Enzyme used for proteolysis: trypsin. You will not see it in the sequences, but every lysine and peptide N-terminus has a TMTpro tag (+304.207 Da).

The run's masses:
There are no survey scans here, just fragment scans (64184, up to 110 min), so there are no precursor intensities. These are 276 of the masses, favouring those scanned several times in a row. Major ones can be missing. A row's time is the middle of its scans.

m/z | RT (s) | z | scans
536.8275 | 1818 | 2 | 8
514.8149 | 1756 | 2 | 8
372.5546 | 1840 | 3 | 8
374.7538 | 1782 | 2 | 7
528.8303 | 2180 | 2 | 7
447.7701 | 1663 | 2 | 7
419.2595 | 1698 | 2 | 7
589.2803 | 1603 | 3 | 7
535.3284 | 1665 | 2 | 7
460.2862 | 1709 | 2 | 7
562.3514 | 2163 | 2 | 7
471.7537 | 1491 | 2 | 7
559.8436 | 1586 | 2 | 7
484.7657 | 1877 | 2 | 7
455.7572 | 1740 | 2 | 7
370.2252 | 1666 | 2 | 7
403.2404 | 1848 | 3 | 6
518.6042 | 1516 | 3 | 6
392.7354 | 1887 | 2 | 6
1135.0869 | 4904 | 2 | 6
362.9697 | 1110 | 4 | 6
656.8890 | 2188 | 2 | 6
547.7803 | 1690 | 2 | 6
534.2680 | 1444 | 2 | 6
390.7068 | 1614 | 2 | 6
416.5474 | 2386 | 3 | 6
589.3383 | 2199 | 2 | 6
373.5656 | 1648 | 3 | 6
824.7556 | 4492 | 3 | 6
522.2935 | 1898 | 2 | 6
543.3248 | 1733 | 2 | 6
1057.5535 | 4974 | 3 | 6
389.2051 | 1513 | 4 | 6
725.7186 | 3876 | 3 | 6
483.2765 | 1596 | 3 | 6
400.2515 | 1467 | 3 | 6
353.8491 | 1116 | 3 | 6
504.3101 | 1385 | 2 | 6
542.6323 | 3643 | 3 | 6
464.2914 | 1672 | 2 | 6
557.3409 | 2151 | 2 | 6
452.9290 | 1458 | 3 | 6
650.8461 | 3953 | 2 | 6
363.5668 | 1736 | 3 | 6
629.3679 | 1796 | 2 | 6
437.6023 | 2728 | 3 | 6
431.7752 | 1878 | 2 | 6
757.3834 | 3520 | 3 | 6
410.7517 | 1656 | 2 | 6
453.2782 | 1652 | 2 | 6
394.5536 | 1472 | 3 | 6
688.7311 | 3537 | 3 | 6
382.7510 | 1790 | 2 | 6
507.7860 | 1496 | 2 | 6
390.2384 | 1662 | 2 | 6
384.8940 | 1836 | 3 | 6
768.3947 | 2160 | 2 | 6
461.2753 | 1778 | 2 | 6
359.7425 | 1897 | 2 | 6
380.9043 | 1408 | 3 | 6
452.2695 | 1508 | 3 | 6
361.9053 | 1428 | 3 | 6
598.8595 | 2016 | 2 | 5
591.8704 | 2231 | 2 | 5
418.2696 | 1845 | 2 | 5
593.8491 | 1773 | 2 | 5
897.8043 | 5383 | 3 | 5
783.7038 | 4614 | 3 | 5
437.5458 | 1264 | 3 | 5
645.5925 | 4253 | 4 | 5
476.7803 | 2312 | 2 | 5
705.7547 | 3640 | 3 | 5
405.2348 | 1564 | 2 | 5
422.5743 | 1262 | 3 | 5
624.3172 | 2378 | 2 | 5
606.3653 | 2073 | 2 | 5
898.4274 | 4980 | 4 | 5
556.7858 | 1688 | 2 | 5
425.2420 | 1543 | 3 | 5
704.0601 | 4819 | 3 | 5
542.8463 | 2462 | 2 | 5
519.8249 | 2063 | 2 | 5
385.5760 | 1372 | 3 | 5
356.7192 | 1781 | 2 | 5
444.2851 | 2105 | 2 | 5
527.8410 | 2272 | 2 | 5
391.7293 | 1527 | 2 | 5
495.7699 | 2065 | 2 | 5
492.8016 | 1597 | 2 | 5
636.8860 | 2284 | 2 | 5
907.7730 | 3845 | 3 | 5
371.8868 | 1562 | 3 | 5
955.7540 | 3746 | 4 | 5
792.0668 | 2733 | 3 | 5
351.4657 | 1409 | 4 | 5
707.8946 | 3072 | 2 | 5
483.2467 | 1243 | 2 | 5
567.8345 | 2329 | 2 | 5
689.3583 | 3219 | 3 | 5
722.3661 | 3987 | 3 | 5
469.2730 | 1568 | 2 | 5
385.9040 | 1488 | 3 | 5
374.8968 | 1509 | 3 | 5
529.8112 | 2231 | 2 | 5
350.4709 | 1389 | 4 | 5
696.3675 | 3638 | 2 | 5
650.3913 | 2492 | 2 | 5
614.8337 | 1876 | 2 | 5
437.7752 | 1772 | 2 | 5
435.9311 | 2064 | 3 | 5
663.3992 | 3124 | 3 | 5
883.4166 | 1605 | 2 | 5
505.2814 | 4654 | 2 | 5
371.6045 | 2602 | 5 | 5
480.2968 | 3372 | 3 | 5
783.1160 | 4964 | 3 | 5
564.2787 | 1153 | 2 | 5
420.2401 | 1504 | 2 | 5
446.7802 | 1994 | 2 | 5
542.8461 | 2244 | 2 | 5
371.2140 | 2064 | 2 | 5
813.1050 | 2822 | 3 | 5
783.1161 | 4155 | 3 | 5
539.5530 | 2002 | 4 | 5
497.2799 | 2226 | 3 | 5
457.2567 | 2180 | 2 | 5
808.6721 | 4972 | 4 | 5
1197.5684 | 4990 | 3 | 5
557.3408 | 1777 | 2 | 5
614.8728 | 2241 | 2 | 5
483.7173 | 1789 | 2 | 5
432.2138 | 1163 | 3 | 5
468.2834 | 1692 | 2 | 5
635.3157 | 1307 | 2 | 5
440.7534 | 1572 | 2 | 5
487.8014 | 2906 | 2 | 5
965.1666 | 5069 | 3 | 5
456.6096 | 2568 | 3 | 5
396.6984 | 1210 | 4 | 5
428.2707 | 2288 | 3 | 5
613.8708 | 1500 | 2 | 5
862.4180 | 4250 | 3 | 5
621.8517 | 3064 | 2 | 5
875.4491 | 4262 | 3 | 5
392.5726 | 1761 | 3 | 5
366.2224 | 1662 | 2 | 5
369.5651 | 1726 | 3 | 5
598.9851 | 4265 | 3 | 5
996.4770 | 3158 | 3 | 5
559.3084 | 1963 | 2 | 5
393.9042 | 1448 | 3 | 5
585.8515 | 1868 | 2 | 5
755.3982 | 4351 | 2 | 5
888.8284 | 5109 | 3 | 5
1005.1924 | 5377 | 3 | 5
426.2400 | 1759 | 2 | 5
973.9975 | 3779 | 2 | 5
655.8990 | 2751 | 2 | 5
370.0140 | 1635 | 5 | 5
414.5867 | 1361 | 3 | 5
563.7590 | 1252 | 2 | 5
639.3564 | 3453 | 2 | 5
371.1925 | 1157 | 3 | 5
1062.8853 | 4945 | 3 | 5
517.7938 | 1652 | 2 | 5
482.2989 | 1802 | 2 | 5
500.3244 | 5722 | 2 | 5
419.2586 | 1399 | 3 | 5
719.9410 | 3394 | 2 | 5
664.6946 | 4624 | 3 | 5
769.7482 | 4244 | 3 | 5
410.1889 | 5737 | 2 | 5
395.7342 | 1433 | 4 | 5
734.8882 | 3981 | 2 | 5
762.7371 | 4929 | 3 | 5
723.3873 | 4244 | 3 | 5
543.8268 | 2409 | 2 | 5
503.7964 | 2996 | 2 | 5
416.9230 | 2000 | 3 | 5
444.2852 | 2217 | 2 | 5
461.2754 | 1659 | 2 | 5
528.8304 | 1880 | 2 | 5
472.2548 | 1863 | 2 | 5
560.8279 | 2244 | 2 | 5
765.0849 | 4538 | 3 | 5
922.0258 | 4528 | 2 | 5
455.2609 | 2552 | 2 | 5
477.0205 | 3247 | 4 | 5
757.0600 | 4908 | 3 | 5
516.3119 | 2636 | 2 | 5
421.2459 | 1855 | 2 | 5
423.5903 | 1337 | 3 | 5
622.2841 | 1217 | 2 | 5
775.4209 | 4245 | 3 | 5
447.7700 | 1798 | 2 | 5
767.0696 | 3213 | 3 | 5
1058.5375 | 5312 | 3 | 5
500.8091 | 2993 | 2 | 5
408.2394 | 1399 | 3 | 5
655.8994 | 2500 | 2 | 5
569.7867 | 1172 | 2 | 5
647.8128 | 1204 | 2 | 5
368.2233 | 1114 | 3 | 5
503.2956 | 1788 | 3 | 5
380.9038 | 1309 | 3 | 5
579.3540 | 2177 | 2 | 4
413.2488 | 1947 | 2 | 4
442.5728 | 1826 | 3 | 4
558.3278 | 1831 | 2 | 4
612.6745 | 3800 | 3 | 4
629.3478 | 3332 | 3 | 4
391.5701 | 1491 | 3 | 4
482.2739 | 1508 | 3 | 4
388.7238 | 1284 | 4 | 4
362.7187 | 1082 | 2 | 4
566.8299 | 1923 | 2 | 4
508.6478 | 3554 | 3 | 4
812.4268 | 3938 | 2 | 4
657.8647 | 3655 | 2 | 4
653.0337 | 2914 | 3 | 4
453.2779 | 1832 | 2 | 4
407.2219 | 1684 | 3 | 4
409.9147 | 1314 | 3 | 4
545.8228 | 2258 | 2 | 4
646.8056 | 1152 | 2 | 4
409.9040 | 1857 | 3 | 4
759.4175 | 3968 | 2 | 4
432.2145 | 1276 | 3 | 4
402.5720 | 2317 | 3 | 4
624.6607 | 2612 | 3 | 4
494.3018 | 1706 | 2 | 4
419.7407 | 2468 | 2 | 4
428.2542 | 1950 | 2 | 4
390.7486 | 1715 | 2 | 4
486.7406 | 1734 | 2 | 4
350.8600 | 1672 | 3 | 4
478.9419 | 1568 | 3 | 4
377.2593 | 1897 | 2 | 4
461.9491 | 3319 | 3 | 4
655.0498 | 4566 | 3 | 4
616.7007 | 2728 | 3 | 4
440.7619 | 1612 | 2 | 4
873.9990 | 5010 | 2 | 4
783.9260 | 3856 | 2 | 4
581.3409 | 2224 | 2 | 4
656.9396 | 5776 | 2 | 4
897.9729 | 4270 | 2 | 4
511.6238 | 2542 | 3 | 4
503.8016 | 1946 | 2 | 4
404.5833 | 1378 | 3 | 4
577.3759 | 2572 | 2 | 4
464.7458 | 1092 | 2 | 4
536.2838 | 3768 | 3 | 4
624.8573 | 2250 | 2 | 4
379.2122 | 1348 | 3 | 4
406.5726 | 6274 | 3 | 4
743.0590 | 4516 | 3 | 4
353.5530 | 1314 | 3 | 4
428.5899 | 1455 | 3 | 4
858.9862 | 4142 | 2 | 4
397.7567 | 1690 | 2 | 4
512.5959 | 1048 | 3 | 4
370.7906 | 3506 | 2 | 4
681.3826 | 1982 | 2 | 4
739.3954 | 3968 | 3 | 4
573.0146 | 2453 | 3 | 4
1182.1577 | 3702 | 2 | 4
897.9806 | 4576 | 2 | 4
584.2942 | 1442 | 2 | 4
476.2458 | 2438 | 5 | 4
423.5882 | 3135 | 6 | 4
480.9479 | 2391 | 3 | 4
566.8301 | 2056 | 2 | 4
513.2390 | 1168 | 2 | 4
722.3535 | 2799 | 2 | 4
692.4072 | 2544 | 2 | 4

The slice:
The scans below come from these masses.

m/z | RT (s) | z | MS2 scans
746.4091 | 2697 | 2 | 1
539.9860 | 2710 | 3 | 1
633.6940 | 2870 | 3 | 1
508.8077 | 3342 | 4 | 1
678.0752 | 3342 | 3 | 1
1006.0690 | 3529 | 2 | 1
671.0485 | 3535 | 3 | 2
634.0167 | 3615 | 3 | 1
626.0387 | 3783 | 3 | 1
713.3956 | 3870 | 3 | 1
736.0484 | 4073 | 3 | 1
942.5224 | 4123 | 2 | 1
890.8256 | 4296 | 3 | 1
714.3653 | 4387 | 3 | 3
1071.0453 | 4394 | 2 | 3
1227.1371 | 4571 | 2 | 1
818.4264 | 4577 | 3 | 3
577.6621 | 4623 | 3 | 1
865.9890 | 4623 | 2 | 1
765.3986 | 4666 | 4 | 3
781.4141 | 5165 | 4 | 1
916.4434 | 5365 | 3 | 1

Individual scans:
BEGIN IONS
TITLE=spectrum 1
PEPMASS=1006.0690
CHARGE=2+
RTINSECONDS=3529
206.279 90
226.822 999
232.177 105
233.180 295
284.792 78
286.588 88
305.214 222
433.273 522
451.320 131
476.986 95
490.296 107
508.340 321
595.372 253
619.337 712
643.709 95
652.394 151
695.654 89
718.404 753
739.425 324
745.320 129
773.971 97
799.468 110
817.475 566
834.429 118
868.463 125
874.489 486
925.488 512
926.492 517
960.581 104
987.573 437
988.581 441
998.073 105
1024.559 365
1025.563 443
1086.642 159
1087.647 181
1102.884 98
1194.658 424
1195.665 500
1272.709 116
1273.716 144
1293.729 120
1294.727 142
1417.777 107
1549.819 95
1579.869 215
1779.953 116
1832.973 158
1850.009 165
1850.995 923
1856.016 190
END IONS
Peak annotations: 305.21 -> tag ion, 433.27 -> b_1, 451.32 -> y_1, 490.30 -> b_2, 508.34 -> y_2, 595.37 -> y_3, 619.34 -> b_3, 652.39 -> y_4, 718.40 -> b_4, 739.43 -> y_5, 799.47 -> b_5-18, 817.48 -> b_5, 868.46 -> y_6, 874.49 -> b_6, 925.49 -> y_7, 926.49 -> y_7 13C, 987.57 -> b_7, 988.58 -> b_7 13C, 1024.56 -> y_8, 1025.56 -> y_8 13C, 1086.64 -> b_8, 1087.65 -> b_8 13C, 1194.66 -> y_10, 1195.67 -> y_10 13C, 1272.71 -> b_10, 1273.72 -> b_10 13C, 1293.73 -> y_11, 1294.73 -> y_11 13C
Ranking:
- QGEVVGIVGESGSGK (high, 99%)

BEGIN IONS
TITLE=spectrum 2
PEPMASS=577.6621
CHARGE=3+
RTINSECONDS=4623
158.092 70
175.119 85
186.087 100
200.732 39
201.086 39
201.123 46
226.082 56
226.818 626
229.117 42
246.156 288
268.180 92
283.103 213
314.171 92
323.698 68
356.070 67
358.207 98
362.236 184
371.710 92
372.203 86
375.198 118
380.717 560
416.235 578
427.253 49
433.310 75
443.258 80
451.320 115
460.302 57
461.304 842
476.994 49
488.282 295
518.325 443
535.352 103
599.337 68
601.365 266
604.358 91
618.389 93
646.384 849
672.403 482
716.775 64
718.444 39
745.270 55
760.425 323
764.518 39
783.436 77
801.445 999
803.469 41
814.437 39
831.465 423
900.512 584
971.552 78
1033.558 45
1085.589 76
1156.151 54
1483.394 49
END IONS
Peak annotations: 158.09 -> y_1-17, 175.12 -> y_1, 186.09 -> GQ internal, 201.09 -> EA internal, 201.12 -> VE-28 internal, 229.12 -> VE internal, 246.16 -> y_2, 314.17 -> EAI internal, 362.24 -> b_1, 375.20 -> y_3, 427.25 -> EAII internal, 433.31 -> a_2, 461.30 -> b_2, 488.28 -> y_4, 518.33 -> b_3, 601.37 -> y_5, 618.39 -> a_4, 646.38 -> b_4, 672.40 -> y_6, 760.43 -> b_5, 783.44 -> y_7-18, 801.45 -> y_7, 803.47 -> a_6, 814.44 -> b_6-17, 831.47 -> b_6, 900.51 -> y_8, 971.55 -> y_9, 1085.59 -> y_10
Ranking:
- GVGQNAVEAIIEAR (high, 99%)

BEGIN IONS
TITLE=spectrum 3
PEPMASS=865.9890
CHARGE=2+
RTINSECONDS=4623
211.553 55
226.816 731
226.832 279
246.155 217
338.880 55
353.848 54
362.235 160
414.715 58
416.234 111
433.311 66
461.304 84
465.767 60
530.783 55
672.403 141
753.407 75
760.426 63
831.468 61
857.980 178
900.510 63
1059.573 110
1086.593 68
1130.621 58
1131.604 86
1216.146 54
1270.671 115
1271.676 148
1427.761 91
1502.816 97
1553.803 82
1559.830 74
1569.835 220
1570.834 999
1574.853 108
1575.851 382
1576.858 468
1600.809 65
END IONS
The same neutral mass as scan 2, at another charge and at about the same time. Recurring here: that scan's b_1, b_2, b_5, b_6, y_2, y_6 and y_8.
Peak annotations: 246.16 -> y_2, 362.24 -> b_1, 433.31 -> a_2, 461.30 -> b_2, 672.40 -> y_6, 760.43 -> b_5, 831.47 -> b_6, 900.51 -> y_8, 1059.57 -> b_8, 1130.62 -> b_9, 1270.67 -> y_12, 1271.68 -> y_12 13C
Ranking:
- GVGQNAVEAIIEAR (high, 99%)

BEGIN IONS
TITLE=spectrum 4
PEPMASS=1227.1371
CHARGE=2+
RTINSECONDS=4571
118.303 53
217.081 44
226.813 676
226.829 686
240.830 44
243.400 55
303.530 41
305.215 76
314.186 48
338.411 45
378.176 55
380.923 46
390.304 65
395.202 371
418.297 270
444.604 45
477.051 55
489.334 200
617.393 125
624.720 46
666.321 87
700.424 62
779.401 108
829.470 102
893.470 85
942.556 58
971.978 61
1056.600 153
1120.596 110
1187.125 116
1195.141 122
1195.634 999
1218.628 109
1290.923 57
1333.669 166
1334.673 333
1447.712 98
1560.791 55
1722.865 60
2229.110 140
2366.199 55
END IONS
Peak annotations: 305.22 -> tag ion, 378.18 -> y_3-17, 390.30 -> a_1, 395.20 -> y_3, 418.30 -> b_1, 489.33 -> b_2, 617.39 -> b_3, 666.32 -> y_6, 700.42 -> b_4-64, 779.40 -> y_7, 829.47 -> b_5-64, 893.47 -> b_5, 942.56 -> b_6-64, 1056.60 -> b_7-64, 1120.60 -> b_7, 1195.14 -> prec-64^2+, 1218.63 -> prec-17^2+, 1333.67 -> y_13, 1447.71 -> y_14, 1560.79 -> y_15
Ranking:
- LAQM(ox)EINPGGTLELGVDYGR (fairly high, 90%)

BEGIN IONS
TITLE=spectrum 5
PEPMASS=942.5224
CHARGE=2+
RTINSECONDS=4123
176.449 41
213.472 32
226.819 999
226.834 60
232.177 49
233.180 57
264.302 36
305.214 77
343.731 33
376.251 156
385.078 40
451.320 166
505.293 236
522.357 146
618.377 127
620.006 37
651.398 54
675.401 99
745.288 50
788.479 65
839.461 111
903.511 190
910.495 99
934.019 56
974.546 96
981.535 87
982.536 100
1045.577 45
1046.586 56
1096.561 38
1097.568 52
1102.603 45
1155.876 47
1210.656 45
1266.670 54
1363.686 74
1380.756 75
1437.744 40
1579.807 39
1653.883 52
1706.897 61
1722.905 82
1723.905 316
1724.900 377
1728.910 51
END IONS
Peak annotations: 305.21 -> tag ion, 376.25 -> b_1, 451.32 -> y_1, 505.29 -> b_2, 522.36 -> y_2, 618.38 -> b_3, 651.40 -> y_3, 675.40 -> b_4, 788.48 -> b_5, 839.46 -> y_5, 903.51 -> b_6, 910.50 -> y_6, 974.55 -> b_7, 981.54 -> y_7, 982.54 -> y_7 13C, 1045.58 -> b_8, 1046.59 -> b_8 13C, 1096.56 -> y_8, 1097.57 -> y_8 13C, 1102.60 -> b_9, 1266.67 -> y_10
Ranking:
- AELGLDAAGMEAK (high, 99%)

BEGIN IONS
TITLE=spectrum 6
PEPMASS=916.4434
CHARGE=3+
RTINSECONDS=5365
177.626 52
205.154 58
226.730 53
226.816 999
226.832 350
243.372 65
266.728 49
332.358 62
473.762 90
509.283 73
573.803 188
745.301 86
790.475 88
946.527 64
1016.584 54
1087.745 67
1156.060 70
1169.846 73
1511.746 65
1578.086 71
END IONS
Peak annotations: nothing assigned
Ranking: unassigned

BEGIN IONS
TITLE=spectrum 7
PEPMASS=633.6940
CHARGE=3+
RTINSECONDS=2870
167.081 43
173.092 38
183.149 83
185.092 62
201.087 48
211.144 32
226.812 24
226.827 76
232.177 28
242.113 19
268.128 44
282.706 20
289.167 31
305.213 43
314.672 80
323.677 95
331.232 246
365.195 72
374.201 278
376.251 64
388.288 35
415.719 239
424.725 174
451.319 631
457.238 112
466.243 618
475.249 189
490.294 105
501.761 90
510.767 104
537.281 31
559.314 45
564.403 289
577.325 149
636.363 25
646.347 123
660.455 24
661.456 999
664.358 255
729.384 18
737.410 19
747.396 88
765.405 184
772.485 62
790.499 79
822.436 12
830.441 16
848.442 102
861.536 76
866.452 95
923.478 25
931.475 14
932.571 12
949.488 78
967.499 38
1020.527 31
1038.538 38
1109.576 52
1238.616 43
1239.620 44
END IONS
Peak annotations: 173.09 -> TA internal, 183.15 -> PL-28 internal, 201.09 -> AE internal, 211.14 -> PL internal, 282.71 -> y_2^2+, 305.21 -> tag ion, 331.23 -> y_3^2+, 376.25 -> b_1, 451.32 -> y_1, 490.29 -> b_2, 559.31 -> b_3-18, 564.40 -> y_2, 577.33 -> b_3, 636.36 -> a_4, 646.35 -> b_4-18, 661.46 -> y_3, 664.36 -> b_4, 737.41 -> a_5, 747.40 -> b_5-18, 765.41 -> b_5, 772.49 -> y_4-18, 790.50 -> y_4, 848.44 -> b_6-18, 861.54 -> y_5, 866.45 -> b_6, 932.57 -> y_6, 949.49 -> b_7-18, 967.50 -> b_7, 1020.53 -> b_8-18, 1038.54 -> b_8, 1109.58 -> b_9, 1238.62 -> b_10, 1239.62 -> b_10 13C
Ranking:
- ANSSTTTAAEPLK (high, 99%)

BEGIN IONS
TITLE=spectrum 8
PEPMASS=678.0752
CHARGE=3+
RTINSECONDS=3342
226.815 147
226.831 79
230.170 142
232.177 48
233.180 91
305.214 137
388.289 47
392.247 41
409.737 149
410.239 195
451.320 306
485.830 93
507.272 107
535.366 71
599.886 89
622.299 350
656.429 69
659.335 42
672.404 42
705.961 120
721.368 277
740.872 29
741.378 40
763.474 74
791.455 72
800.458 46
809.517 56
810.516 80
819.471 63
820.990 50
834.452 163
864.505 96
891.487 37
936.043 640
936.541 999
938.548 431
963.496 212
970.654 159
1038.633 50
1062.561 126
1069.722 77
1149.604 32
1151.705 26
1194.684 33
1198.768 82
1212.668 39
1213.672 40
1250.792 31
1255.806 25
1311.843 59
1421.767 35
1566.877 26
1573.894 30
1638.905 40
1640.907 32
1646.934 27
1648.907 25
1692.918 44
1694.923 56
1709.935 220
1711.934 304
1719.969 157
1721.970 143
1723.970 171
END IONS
Peak annotations: 305.21 -> tag ion, 392.25 -> b_1, 451.32 -> y_1, 485.83 -> y_3^2+, 507.27 -> b_2, 535.37 -> y_4^2+, 599.89 -> y_5^2+, 622.30 -> b_3, 656.43 -> y_6^2+, 672.40 -> prec-17^3+, 705.96 -> y_7^2+, 721.37 -> b_4, 763.47 -> y_8^2+, 791.46 -> b_9^2+, 820.99 -> y_9^2+, 834.45 -> b_5, 963.50 -> b_6, 970.65 -> y_3, 1062.56 -> b_7, 1069.72 -> y_4, 1149.60 -> b_8, 1198.77 -> y_5, 1311.84 -> y_6
Ranking:
- SDDVIEVSKK (high, 99%)

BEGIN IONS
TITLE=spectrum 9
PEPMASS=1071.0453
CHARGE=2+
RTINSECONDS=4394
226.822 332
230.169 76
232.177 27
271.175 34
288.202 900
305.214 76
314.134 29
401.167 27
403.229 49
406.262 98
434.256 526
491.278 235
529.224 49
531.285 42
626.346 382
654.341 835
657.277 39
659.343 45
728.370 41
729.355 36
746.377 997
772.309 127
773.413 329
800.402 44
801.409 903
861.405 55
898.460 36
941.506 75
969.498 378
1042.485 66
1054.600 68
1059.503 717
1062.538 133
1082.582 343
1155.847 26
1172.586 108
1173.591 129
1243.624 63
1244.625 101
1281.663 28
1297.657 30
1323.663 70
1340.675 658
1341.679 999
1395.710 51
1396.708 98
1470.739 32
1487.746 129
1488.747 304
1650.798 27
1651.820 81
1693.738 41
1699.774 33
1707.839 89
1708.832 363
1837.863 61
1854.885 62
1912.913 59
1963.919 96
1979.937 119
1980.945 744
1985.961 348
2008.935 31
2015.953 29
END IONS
Peak annotations: 271.18 -> y_2-17, 288.20 -> y_2, 305.21 -> tag ion, 314.13 -> PTD internal, 401.17 -> PTDS internal, 403.23 -> y_3, 406.26 -> a_1, 434.26 -> b_1, 491.28 -> b_2, 529.22 -> PTDSQ internal, 531.29 -> y_4, 626.35 -> a_3, 654.34 -> b_3, 659.34 -> y_5, 728.37 -> y_6-18, 729.36 -> y_6-17, 746.38 -> y_6, 773.41 -> a_4, 801.41 -> b_4, 861.41 -> y_7, 898.46 -> b_5, 941.51 -> a_6, 969.50 -> b_6, 1042.49 -> y_9-17, 1059.50 -> y_9, 1062.54 -> prec-17^2+, 1082.58 -> b_7, 1172.59 -> y_10, 1173.59 -> y_10 13C, 1243.62 -> y_11, 1340.68 -> y_12, 1341.68 -> y_12 13C, 1395.71 -> b_10, 1487.75 -> y_13, 1650.80 -> y_14, 1707.84 -> y_15
Ranking:
- EGYFPALPTDSQQDLR (high, 99%)

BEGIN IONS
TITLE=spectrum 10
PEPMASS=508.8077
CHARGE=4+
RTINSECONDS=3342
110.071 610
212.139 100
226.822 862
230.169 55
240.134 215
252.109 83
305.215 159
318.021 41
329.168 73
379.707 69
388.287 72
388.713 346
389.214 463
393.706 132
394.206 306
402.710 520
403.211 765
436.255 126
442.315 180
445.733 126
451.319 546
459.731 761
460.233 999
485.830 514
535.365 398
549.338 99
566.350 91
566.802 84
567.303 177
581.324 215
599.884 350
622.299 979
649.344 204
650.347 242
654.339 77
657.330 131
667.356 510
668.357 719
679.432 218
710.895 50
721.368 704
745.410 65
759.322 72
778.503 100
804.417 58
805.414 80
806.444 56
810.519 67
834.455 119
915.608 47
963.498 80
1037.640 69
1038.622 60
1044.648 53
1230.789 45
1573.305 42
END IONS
Same neutral mass as scan 8, at another charge and at about the same time. The peaks in common include that scan's b_3, b_4, b_5, b_6, y_1, y_3^2+, y_4^2+ and y_5^2+.
Peak annotations: 305.22 -> tag ion, 442.32 -> y_2^2+, 451.32 -> y_1, 485.83 -> y_3^2+, 535.37 -> y_4^2+, 599.88 -> y_5^2+, 622.30 -> b_3, 721.37 -> b_4, 834.46 -> b_5, 963.50 -> b_6
Ranking:
- SDDVIEVSKK (high, 99%)

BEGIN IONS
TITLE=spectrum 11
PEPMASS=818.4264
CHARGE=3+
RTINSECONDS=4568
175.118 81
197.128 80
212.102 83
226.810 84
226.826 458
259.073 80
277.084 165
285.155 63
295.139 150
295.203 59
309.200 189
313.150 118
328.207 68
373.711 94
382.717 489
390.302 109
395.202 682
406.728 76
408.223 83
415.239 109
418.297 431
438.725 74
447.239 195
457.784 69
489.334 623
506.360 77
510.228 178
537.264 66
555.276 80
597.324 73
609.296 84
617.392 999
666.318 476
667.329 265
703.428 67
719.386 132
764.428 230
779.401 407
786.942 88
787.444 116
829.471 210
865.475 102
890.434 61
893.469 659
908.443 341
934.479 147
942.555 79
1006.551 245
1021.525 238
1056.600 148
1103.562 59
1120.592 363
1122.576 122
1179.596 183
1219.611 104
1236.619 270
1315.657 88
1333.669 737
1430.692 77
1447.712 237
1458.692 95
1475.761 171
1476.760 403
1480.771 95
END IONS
Same neutral mass as scan 4, in a different charge state and at about the same time. The peaks in common include scan 4's b_3, b_5, b_7, y_3, y_6, y_7, y_13 and y_14.
Peak annotations: 175.12 -> y_1, 212.10 -> NP internal, 259.07 -> M(ox)E-18 internal, 277.08 -> M(ox)E internal, 313.15 -> PGGT internal, 390.30 -> a_1, 395.20 -> y_3, 418.30 -> b_1, 489.33 -> b_2, 510.23 -> y_4, 555.28 -> PGGTLE internal, 609.30 -> y_5, 617.39 -> b_3, 666.32 -> y_6, 764.43 -> b_4, 779.40 -> y_7, 829.47 -> b_5-64, 865.48 -> a_5, 890.43 -> y_8-18, 893.47 -> b_5, 908.44 -> y_8, 942.56 -> b_6-64, 1006.55 -> b_6, 1021.53 -> y_9, 1056.60 -> b_7-64, 1103.56 -> b_7-17, 1120.59 -> b_7, 1122.58 -> y_10, 1179.60 -> y_11, 1236.62 -> y_12, 1315.66 -> y_13-18, 1333.67 -> y_13, 1430.69 -> y_14-17, 1447.71 -> y_14
Ranking:
- LAQM(ox)EINPGGTLELGVDYGR (high, 99%)

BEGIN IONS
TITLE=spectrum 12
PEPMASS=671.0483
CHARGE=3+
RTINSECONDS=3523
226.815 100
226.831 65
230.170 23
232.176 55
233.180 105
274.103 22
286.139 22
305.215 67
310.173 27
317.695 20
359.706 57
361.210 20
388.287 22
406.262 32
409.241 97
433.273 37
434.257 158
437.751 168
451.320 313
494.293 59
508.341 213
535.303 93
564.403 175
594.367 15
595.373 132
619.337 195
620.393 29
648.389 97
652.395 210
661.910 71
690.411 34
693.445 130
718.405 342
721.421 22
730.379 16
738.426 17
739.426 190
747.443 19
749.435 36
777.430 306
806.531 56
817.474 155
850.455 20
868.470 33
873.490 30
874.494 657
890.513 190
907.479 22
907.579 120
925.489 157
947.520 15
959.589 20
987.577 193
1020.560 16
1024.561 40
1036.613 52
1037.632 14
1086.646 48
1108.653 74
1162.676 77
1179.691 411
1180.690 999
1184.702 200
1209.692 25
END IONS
The same neutral mass as scan 1, in a different charge state and at about the same time. The peaks in common include scan 1's y_1, y_2, y_3, y_4, y_5, y_6, y_7 and y_8.
Peak annotations: 274.10 -> GES internal, 286.14 -> GEV internal, 305.22 -> tag ion, 317.70 -> y_4-18^2+, 361.21 -> y_5-18^2+, 433.27 -> b_1, 451.32 -> y_1, 508.34 -> y_2, 595.37 -> y_3, 619.34 -> b_3, 652.40 -> y_4, 690.41 -> a_4, 718.41 -> b_4, 721.42 -> y_5-18, 739.43 -> y_5, 817.47 -> b_5, 850.46 -> y_6-18, 868.47 -> y_6, 874.49 -> b_6, 907.48 -> y_7-18, 925.49 -> y_7, 959.59 -> a_7, 987.58 -> b_7, 1024.56 -> y_8, 1086.65 -> b_8
Ranking:
- QGEVVGIVGESGSGK (high, 99%)

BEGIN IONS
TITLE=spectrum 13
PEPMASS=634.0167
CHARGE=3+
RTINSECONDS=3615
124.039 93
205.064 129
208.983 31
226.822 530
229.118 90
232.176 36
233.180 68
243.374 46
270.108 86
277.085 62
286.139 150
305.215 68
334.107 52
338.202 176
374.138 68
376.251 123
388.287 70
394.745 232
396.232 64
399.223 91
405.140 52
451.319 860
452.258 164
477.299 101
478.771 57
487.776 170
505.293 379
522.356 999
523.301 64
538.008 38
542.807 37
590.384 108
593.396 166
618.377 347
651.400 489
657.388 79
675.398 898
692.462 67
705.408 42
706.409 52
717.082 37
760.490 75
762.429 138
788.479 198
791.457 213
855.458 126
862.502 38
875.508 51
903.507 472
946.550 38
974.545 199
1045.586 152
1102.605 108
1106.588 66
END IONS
Against scan 5, the neutral mass is about 16.00 Da heavier. Recurring here: that scan's b_5, b_6, b_7, b_8, b_9, y_1, y_2 and y_3. Moved by the same mass: scan 5's y_5 to 855.46.
Peak annotations: 205.06 -> GM(ox) internal, 229.12 -> LD internal, 277.09 -> M(ox)E internal, 286.14 -> GLD internal, 305.22 -> tag ion, 334.11 -> GM(ox)E internal, 376.25 -> b_1, 399.22 -> LGLD internal, 405.14 -> AGM(ox)E internal, 451.32 -> y_1, 477.30 -> a_2, 505.29 -> b_2, 522.36 -> y_2, 590.38 -> a_3, 618.38 -> b_3, 651.40 -> y_3, 657.39 -> b_4-18, 675.40 -> b_4, 760.49 -> a_5, 788.48 -> b_5, 791.46 -> y_5-64, 855.46 -> y_5, 903.51 -> b_6, 946.55 -> a_7, 974.55 -> b_7, 1045.59 -> b_8, 1102.61 -> b_9
Ranking:
- AELGLDAAGM(ox)EAK (high, 99%)
Likely interfering peptide: ATIDGLENM(ox)NSPEM(ox)VAAK/4 at m/z 633.58, with 593.40 -> y_3, 692.46 -> y_4, 705.41 -> b_4, 762.43 -> b_5, 875.51 -> b_6

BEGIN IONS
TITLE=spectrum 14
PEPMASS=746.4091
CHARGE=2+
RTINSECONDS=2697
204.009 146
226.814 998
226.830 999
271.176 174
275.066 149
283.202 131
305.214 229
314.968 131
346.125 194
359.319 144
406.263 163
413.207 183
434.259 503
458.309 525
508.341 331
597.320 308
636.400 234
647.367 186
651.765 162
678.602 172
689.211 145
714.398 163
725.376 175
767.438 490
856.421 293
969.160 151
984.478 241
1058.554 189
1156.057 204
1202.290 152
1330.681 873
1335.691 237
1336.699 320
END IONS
Peak annotations: 305.21 -> tag ion, 406.26 -> a_1, 434.26 -> b_1, 508.34 -> y_2, 597.32 -> b_2, 636.40 -> y_3, 725.38 -> b_3, 767.44 -> y_4, 856.42 -> b_4, 984.48 -> b_5, 1058.55 -> y_6
Ranking:
- EYQMQGK (high, 98%)

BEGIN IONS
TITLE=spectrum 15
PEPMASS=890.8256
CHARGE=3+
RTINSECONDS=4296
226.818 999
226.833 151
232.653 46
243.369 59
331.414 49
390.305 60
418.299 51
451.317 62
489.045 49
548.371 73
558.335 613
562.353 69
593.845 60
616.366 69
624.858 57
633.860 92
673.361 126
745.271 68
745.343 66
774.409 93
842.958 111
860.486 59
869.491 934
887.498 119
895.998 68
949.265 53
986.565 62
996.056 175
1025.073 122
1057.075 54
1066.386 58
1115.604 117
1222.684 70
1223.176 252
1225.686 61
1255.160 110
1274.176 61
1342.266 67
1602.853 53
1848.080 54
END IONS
Peak annotations: 390.31 -> a_1, 418.30 -> b_1, 558.34 -> y_6, 616.37 -> b_3-64, 673.36 -> y_7, 774.41 -> y_8, 842.96 -> b_10^2+, 860.49 -> y_14^2+, 869.49 -> y_9-18, 887.50 -> y_9, 896.00 -> y_15^2+, 986.57 -> y_10, 996.06 -> y_17^2+, 1057.08 -> b_14^2+, 1115.60 -> y_11
Ranking:
- LM(ox)DSIAKGDEVLTN(deam)GGLVGR (high, 99%)

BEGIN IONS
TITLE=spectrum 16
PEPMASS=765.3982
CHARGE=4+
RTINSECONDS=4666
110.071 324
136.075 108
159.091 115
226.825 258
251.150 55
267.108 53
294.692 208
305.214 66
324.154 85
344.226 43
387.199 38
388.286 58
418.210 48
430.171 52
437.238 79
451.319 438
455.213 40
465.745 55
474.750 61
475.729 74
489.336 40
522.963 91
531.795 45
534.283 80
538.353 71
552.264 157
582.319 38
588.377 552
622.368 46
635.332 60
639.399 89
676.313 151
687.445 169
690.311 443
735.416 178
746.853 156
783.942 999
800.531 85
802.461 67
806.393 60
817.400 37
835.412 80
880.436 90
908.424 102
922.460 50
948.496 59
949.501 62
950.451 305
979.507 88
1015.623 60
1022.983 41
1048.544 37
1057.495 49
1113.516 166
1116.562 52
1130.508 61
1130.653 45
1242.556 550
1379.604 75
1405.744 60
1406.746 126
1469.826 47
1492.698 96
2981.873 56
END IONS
Peak annotations: 110.07 -> imm H, 136.08 -> imm Y, 159.09 -> imm W, 251.15 -> HL internal, 267.11 -> EH internal, 294.69 -> y_2^2+, 305.21 -> tag ion, 324.15 -> PPE internal, 344.23 -> y_3^2+, 430.17 -> YEH internal, 437.24 -> LPPE internal, 451.32 -> y_1, 455.21 -> PEID internal, 522.96 -> y_11^3+, 534.28 -> b_2, 552.26 -> PPEID internal, 588.38 -> y_2, 622.37 -> y_8^2+, 635.33 -> b_3, 687.45 -> y_3, 690.31 -> b_8^2+, 735.42 -> y_10^2+, 746.85 -> b_9^2+, 783.94 -> y_11^2+, 800.53 -> y_4, 908.42 -> b_12^2+, 922.46 -> a_5, 950.45 -> b_5, 1015.62 -> y_6, 1113.52 -> b_6, 1130.65 -> y_7, 1242.56 -> b_7, 1379.60 -> b_8, 1469.83 -> y_10, 1492.70 -> b_9
Ranking:
- NDTEWYEHLPPEIDSQLVHK (high, 99%)

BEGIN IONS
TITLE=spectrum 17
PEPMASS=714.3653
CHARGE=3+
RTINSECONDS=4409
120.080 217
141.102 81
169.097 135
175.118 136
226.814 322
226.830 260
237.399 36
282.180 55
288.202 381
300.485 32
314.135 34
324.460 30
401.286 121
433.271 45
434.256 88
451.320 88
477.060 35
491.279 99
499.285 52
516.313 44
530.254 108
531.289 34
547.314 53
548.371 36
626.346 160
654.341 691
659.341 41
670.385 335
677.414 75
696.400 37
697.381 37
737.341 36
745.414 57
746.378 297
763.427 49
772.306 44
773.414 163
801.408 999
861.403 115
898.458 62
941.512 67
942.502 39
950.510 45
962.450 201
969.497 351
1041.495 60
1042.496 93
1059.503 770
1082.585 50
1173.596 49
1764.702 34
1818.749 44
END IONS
Same neutral mass as scan 9, at another charge and at about the same time. The peaks in common include scan 9's b_6, b_7, y_2, y_4, y_5, y_6, y_7 and y_9.
Peak annotations: 120.08 -> imm F, 141.10 -> PA-28 internal, 169.10 -> PA internal, 175.12 -> y_1, 282.18 -> PAL internal, 288.20 -> y_2, 314.14 -> PTD internal, 434.26 -> b_1, 491.28 -> b_2, 530.25 -> y_9^2+, 531.29 -> y_4, 626.35 -> a_3, 654.34 -> b_3, 659.34 -> y_5, 746.38 -> y_6, 773.41 -> a_4, 801.41 -> b_4, 861.40 -> y_7, 898.46 -> b_5, 962.45 -> y_8, 969.50 -> b_6, 1041.50 -> y_9-18, 1059.50 -> y_9, 1082.59 -> b_7
Ranking:
- EGYFPALPTDSQQDLR (high, 99%)

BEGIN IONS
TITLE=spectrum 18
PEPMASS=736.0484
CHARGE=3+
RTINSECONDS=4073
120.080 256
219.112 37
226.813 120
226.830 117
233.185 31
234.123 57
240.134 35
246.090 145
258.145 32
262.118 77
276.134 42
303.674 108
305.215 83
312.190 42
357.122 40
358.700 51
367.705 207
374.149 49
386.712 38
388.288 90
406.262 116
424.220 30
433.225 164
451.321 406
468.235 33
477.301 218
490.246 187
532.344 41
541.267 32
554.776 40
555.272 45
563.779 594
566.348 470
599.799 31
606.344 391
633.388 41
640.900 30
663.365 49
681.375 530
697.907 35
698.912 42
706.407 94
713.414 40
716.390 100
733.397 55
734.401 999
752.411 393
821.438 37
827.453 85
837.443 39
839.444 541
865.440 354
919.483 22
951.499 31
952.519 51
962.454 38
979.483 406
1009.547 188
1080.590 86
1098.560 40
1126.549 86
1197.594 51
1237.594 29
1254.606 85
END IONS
Peak annotations: 120.08 -> imm F, 219.11 -> FA internal, 234.12 -> NF-28 internal, 240.13 -> GLS-18 internal, 246.09 -> MN internal, 258.15 -> GLS internal, 262.12 -> NF internal, 276.13 -> FAG internal, 305.22 -> tag ion, 367.71 -> y_4-18^2+, 374.15 -> QMN internal, 406.26 -> b_1, 451.32 -> y_1, 477.30 -> b_2, 566.35 -> y_2, 606.34 -> b_3, 663.37 -> y_3-18, 681.38 -> y_3, 706.41 -> a_4, 716.39 -> b_4-18, 734.40 -> b_4, 752.41 -> y_4, 821.44 -> y_5-18, 837.44 -> a_5, 839.44 -> y_5, 865.44 -> b_5, 952.52 -> y_6, 962.45 -> b_6-17, 979.48 -> b_6, 1009.55 -> y_7, 1080.59 -> y_8, 1098.56 -> a_7, 1126.55 -> b_7, 1197.59 -> b_8, 1237.59 -> b_9-17, 1254.61 -> b_9
Ranking:
- TAEQMNFAGLSADDK (high, 99%)

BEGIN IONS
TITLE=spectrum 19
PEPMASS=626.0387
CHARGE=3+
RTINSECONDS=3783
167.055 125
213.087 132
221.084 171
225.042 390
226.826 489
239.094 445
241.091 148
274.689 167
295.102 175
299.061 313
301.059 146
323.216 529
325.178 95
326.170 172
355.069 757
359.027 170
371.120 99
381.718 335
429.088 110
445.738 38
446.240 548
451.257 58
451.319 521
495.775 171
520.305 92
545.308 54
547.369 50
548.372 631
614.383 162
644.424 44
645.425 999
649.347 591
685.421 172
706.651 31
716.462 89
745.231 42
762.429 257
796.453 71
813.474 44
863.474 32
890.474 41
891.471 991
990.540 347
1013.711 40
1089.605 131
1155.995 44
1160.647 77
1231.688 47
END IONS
Peak annotations: 274.69 -> y_2^2+, 323.22 -> y_3^2+, 451.32 -> y_1, 520.31 -> b_2, 548.37 -> y_2, 614.38 -> y_9^2+, 645.43 -> y_3, 649.35 -> b_3, 716.46 -> y_4, 762.43 -> b_4, 863.47 -> a_5, 891.47 -> b_5, 990.54 -> b_6, 1089.61 -> b_7, 1160.65 -> b_8, 1231.69 -> b_9
Ranking:
- SQELEVVAAPPK (high, 99%)

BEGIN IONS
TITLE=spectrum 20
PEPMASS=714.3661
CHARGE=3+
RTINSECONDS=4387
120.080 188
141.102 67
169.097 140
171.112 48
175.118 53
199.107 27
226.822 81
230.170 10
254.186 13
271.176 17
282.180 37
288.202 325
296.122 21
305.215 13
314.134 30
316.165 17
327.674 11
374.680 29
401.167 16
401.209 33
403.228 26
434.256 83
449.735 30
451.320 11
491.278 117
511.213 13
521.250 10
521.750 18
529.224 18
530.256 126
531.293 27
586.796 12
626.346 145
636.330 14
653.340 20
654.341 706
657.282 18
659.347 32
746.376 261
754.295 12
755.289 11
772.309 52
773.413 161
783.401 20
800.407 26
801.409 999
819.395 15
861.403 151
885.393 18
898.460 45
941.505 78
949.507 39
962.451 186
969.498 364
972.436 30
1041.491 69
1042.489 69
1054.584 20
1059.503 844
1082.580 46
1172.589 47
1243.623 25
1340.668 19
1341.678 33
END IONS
The same neutral mass as scan 9, at another charge and at about the same time. Shared peaks include scan 9's y_3, y_5, y_6, y_7, y_9, y_10, y_11 and y_12.
Peak annotations: 120.08 -> imm F, 141.10 -> PA-28 internal, 169.10 -> PA internal, 171.11 -> PT-28 internal, 175.12 -> y_1, 199.11 -> PT internal, 271.18 -> y_2-17, 282.18 -> PAL internal, 288.20 -> y_2, 296.12 -> PTD-18 internal, 305.22 -> tag ion, 314.13 -> PTD internal, 316.17 -> FPA internal, 401.17 -> PTDS internal, 403.23 -> y_3, 434.26 -> b_1, 491.28 -> b_2, 521.25 -> y_9-18^2+, 529.22 -> PTDSQ internal, 530.26 -> y_9^2+, 586.80 -> y_10^2+, 626.35 -> a_3, 636.33 -> b_3-18, 654.34 -> b_3, 657.28 -> PTDSQQ internal, 659.35 -> y_5, 746.38 -> y_6, 773.41 -> a_4, 783.40 -> b_4-18, 801.41 -> b_4, 861.40 -> y_7, 898.46 -> b_5, 941.51 -> a_6, 962.45 -> y_8, 969.50 -> b_6, 1041.49 -> y_9-18, 1042.49 -> y_9-18 13C, 1054.58 -> a_7, 1059.50 -> y_9, 1082.58 -> b_7, 1172.59 -> y_10, 1243.62 -> y_11, 1340.67 -> y_12
Ranking:
- EGYFPALPTDSQQDLR (high, 99%)

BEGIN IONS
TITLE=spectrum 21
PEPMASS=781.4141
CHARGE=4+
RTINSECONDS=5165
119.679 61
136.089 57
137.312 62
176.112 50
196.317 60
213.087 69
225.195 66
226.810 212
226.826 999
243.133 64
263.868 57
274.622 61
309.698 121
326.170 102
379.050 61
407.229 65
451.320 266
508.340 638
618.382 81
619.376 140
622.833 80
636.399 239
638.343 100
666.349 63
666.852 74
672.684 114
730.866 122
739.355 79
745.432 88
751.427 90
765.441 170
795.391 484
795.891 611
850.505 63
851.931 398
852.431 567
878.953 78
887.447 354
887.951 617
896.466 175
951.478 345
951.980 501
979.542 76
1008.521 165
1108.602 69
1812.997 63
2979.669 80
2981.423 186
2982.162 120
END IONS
Peak annotations: 243.13 -> EL internal, 451.32 -> y_1, 508.34 -> y_2, 619.38 -> y_3-17, 622.83 -> b_8^2+, 636.40 -> y_3, 638.34 -> b_3, 666.35 -> b_9^2+, 666.85 -> b_9^2+ 13C, 672.68 -> y_15^3+, 730.87 -> b_10^2+, 751.43 -> b_4, 765.44 -> y_4, 795.39 -> b_11^2+, 795.89 -> b_11^2+ 13C, 850.51 -> b_5, 851.93 -> b_12^2+, 852.43 -> b_12^2+ 13C, 887.45 -> b_13^2+, 887.95 -> b_13^2+ 13C, 951.48 -> b_14^2+, 951.98 -> b_14^2+ 13C, 979.54 -> b_6, 1008.52 -> y_15^2+, 1108.60 -> y_7
Ranking:
- FADLVEQHSEELAQLETLEQGK (high, 99%)

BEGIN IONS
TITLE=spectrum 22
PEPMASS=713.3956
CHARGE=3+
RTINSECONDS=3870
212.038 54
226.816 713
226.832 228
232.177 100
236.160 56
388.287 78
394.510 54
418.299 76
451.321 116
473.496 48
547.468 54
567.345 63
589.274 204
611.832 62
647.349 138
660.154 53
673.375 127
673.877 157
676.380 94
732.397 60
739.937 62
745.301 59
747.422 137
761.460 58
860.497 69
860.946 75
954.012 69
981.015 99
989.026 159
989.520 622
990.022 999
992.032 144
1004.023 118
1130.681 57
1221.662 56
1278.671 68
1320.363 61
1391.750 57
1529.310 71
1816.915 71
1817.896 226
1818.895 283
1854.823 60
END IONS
Peak annotations: 418.30 -> b_1, 589.27 -> y_5, 676.38 -> b_3, 739.94 -> b_8^2+, 747.42 -> b_4, 860.50 -> b_5, 860.95 -> y_13^2+, 954.01 -> b_12^2+, 1221.66 -> y_8, 1278.67 -> y_9, 1391.75 -> y_10
Ranking:
- IEEALGEKAPYN(-nh3)GR (medium, 70%)

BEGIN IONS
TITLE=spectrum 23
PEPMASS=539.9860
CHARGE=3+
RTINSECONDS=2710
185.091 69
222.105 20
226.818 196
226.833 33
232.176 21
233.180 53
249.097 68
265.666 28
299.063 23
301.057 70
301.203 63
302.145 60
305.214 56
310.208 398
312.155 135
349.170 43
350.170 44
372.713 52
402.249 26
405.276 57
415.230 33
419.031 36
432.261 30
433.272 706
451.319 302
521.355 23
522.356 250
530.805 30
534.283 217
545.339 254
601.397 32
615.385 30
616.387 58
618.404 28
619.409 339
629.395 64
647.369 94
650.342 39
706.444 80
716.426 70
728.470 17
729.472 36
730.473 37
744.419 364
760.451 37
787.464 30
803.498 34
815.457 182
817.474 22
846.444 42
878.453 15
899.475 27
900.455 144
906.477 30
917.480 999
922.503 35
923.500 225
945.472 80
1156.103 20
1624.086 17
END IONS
Peak annotations: 185.09 -> PS internal, 305.21 -> tag ion, 310.21 -> y_3^2+, 312.16 -> PVD internal, 402.25 -> y_5^2+, 405.28 -> a_1, 433.27 -> b_1, 451.32 -> y_1, 522.36 -> y_2, 601.40 -> a_3, 619.41 -> y_3, 629.40 -> b_3, 706.44 -> y_4, 716.43 -> a_4, 744.42 -> b_4, 787.46 -> a_5, 803.50 -> y_5, 815.46 -> b_5
Ranking:
- QPVDAPSPAK (high, 99%)

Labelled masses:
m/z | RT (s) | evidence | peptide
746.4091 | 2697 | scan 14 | EYQMQGK
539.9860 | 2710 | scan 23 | QPVDAPSPAK
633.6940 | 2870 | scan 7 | ANSSTTTAAEPLK
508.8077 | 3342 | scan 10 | SDDVIEVSKK
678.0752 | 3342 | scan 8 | SDDVIEVSKK
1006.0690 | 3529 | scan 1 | QGEVVGIVGESGSGK
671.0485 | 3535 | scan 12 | QGEVVGIVGESGSGK
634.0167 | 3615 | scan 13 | AELGLDAAGM(ox)EAK
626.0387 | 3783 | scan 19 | SQELEVVAAPPK
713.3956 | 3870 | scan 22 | IEEALGEKAPYN(-nh3)GR (uncertain)
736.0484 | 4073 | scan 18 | TAEQMNFAGLSADDK
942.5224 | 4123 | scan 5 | AELGLDAAGMEAK
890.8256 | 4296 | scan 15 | LM(ox)DSIAKGDEVLTN(deam)GGLVGR
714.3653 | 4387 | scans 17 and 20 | EGYFPALPTDSQQDLR
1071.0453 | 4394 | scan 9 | EGYFPALPTDSQQDLR
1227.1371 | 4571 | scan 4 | LAQM(ox)EINPGGTLELGVDYGR
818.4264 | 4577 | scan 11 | LAQM(ox)EINPGGTLELGVDYGR
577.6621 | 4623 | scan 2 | GVGQNAVEAIIEAR
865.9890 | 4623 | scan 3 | GVGQNAVEAIIEAR
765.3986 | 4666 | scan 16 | NDTEWYEHLPPEIDSQLVHK
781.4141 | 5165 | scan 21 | FADLVEQHSEELAQLETLEQGK
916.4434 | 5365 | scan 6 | unknown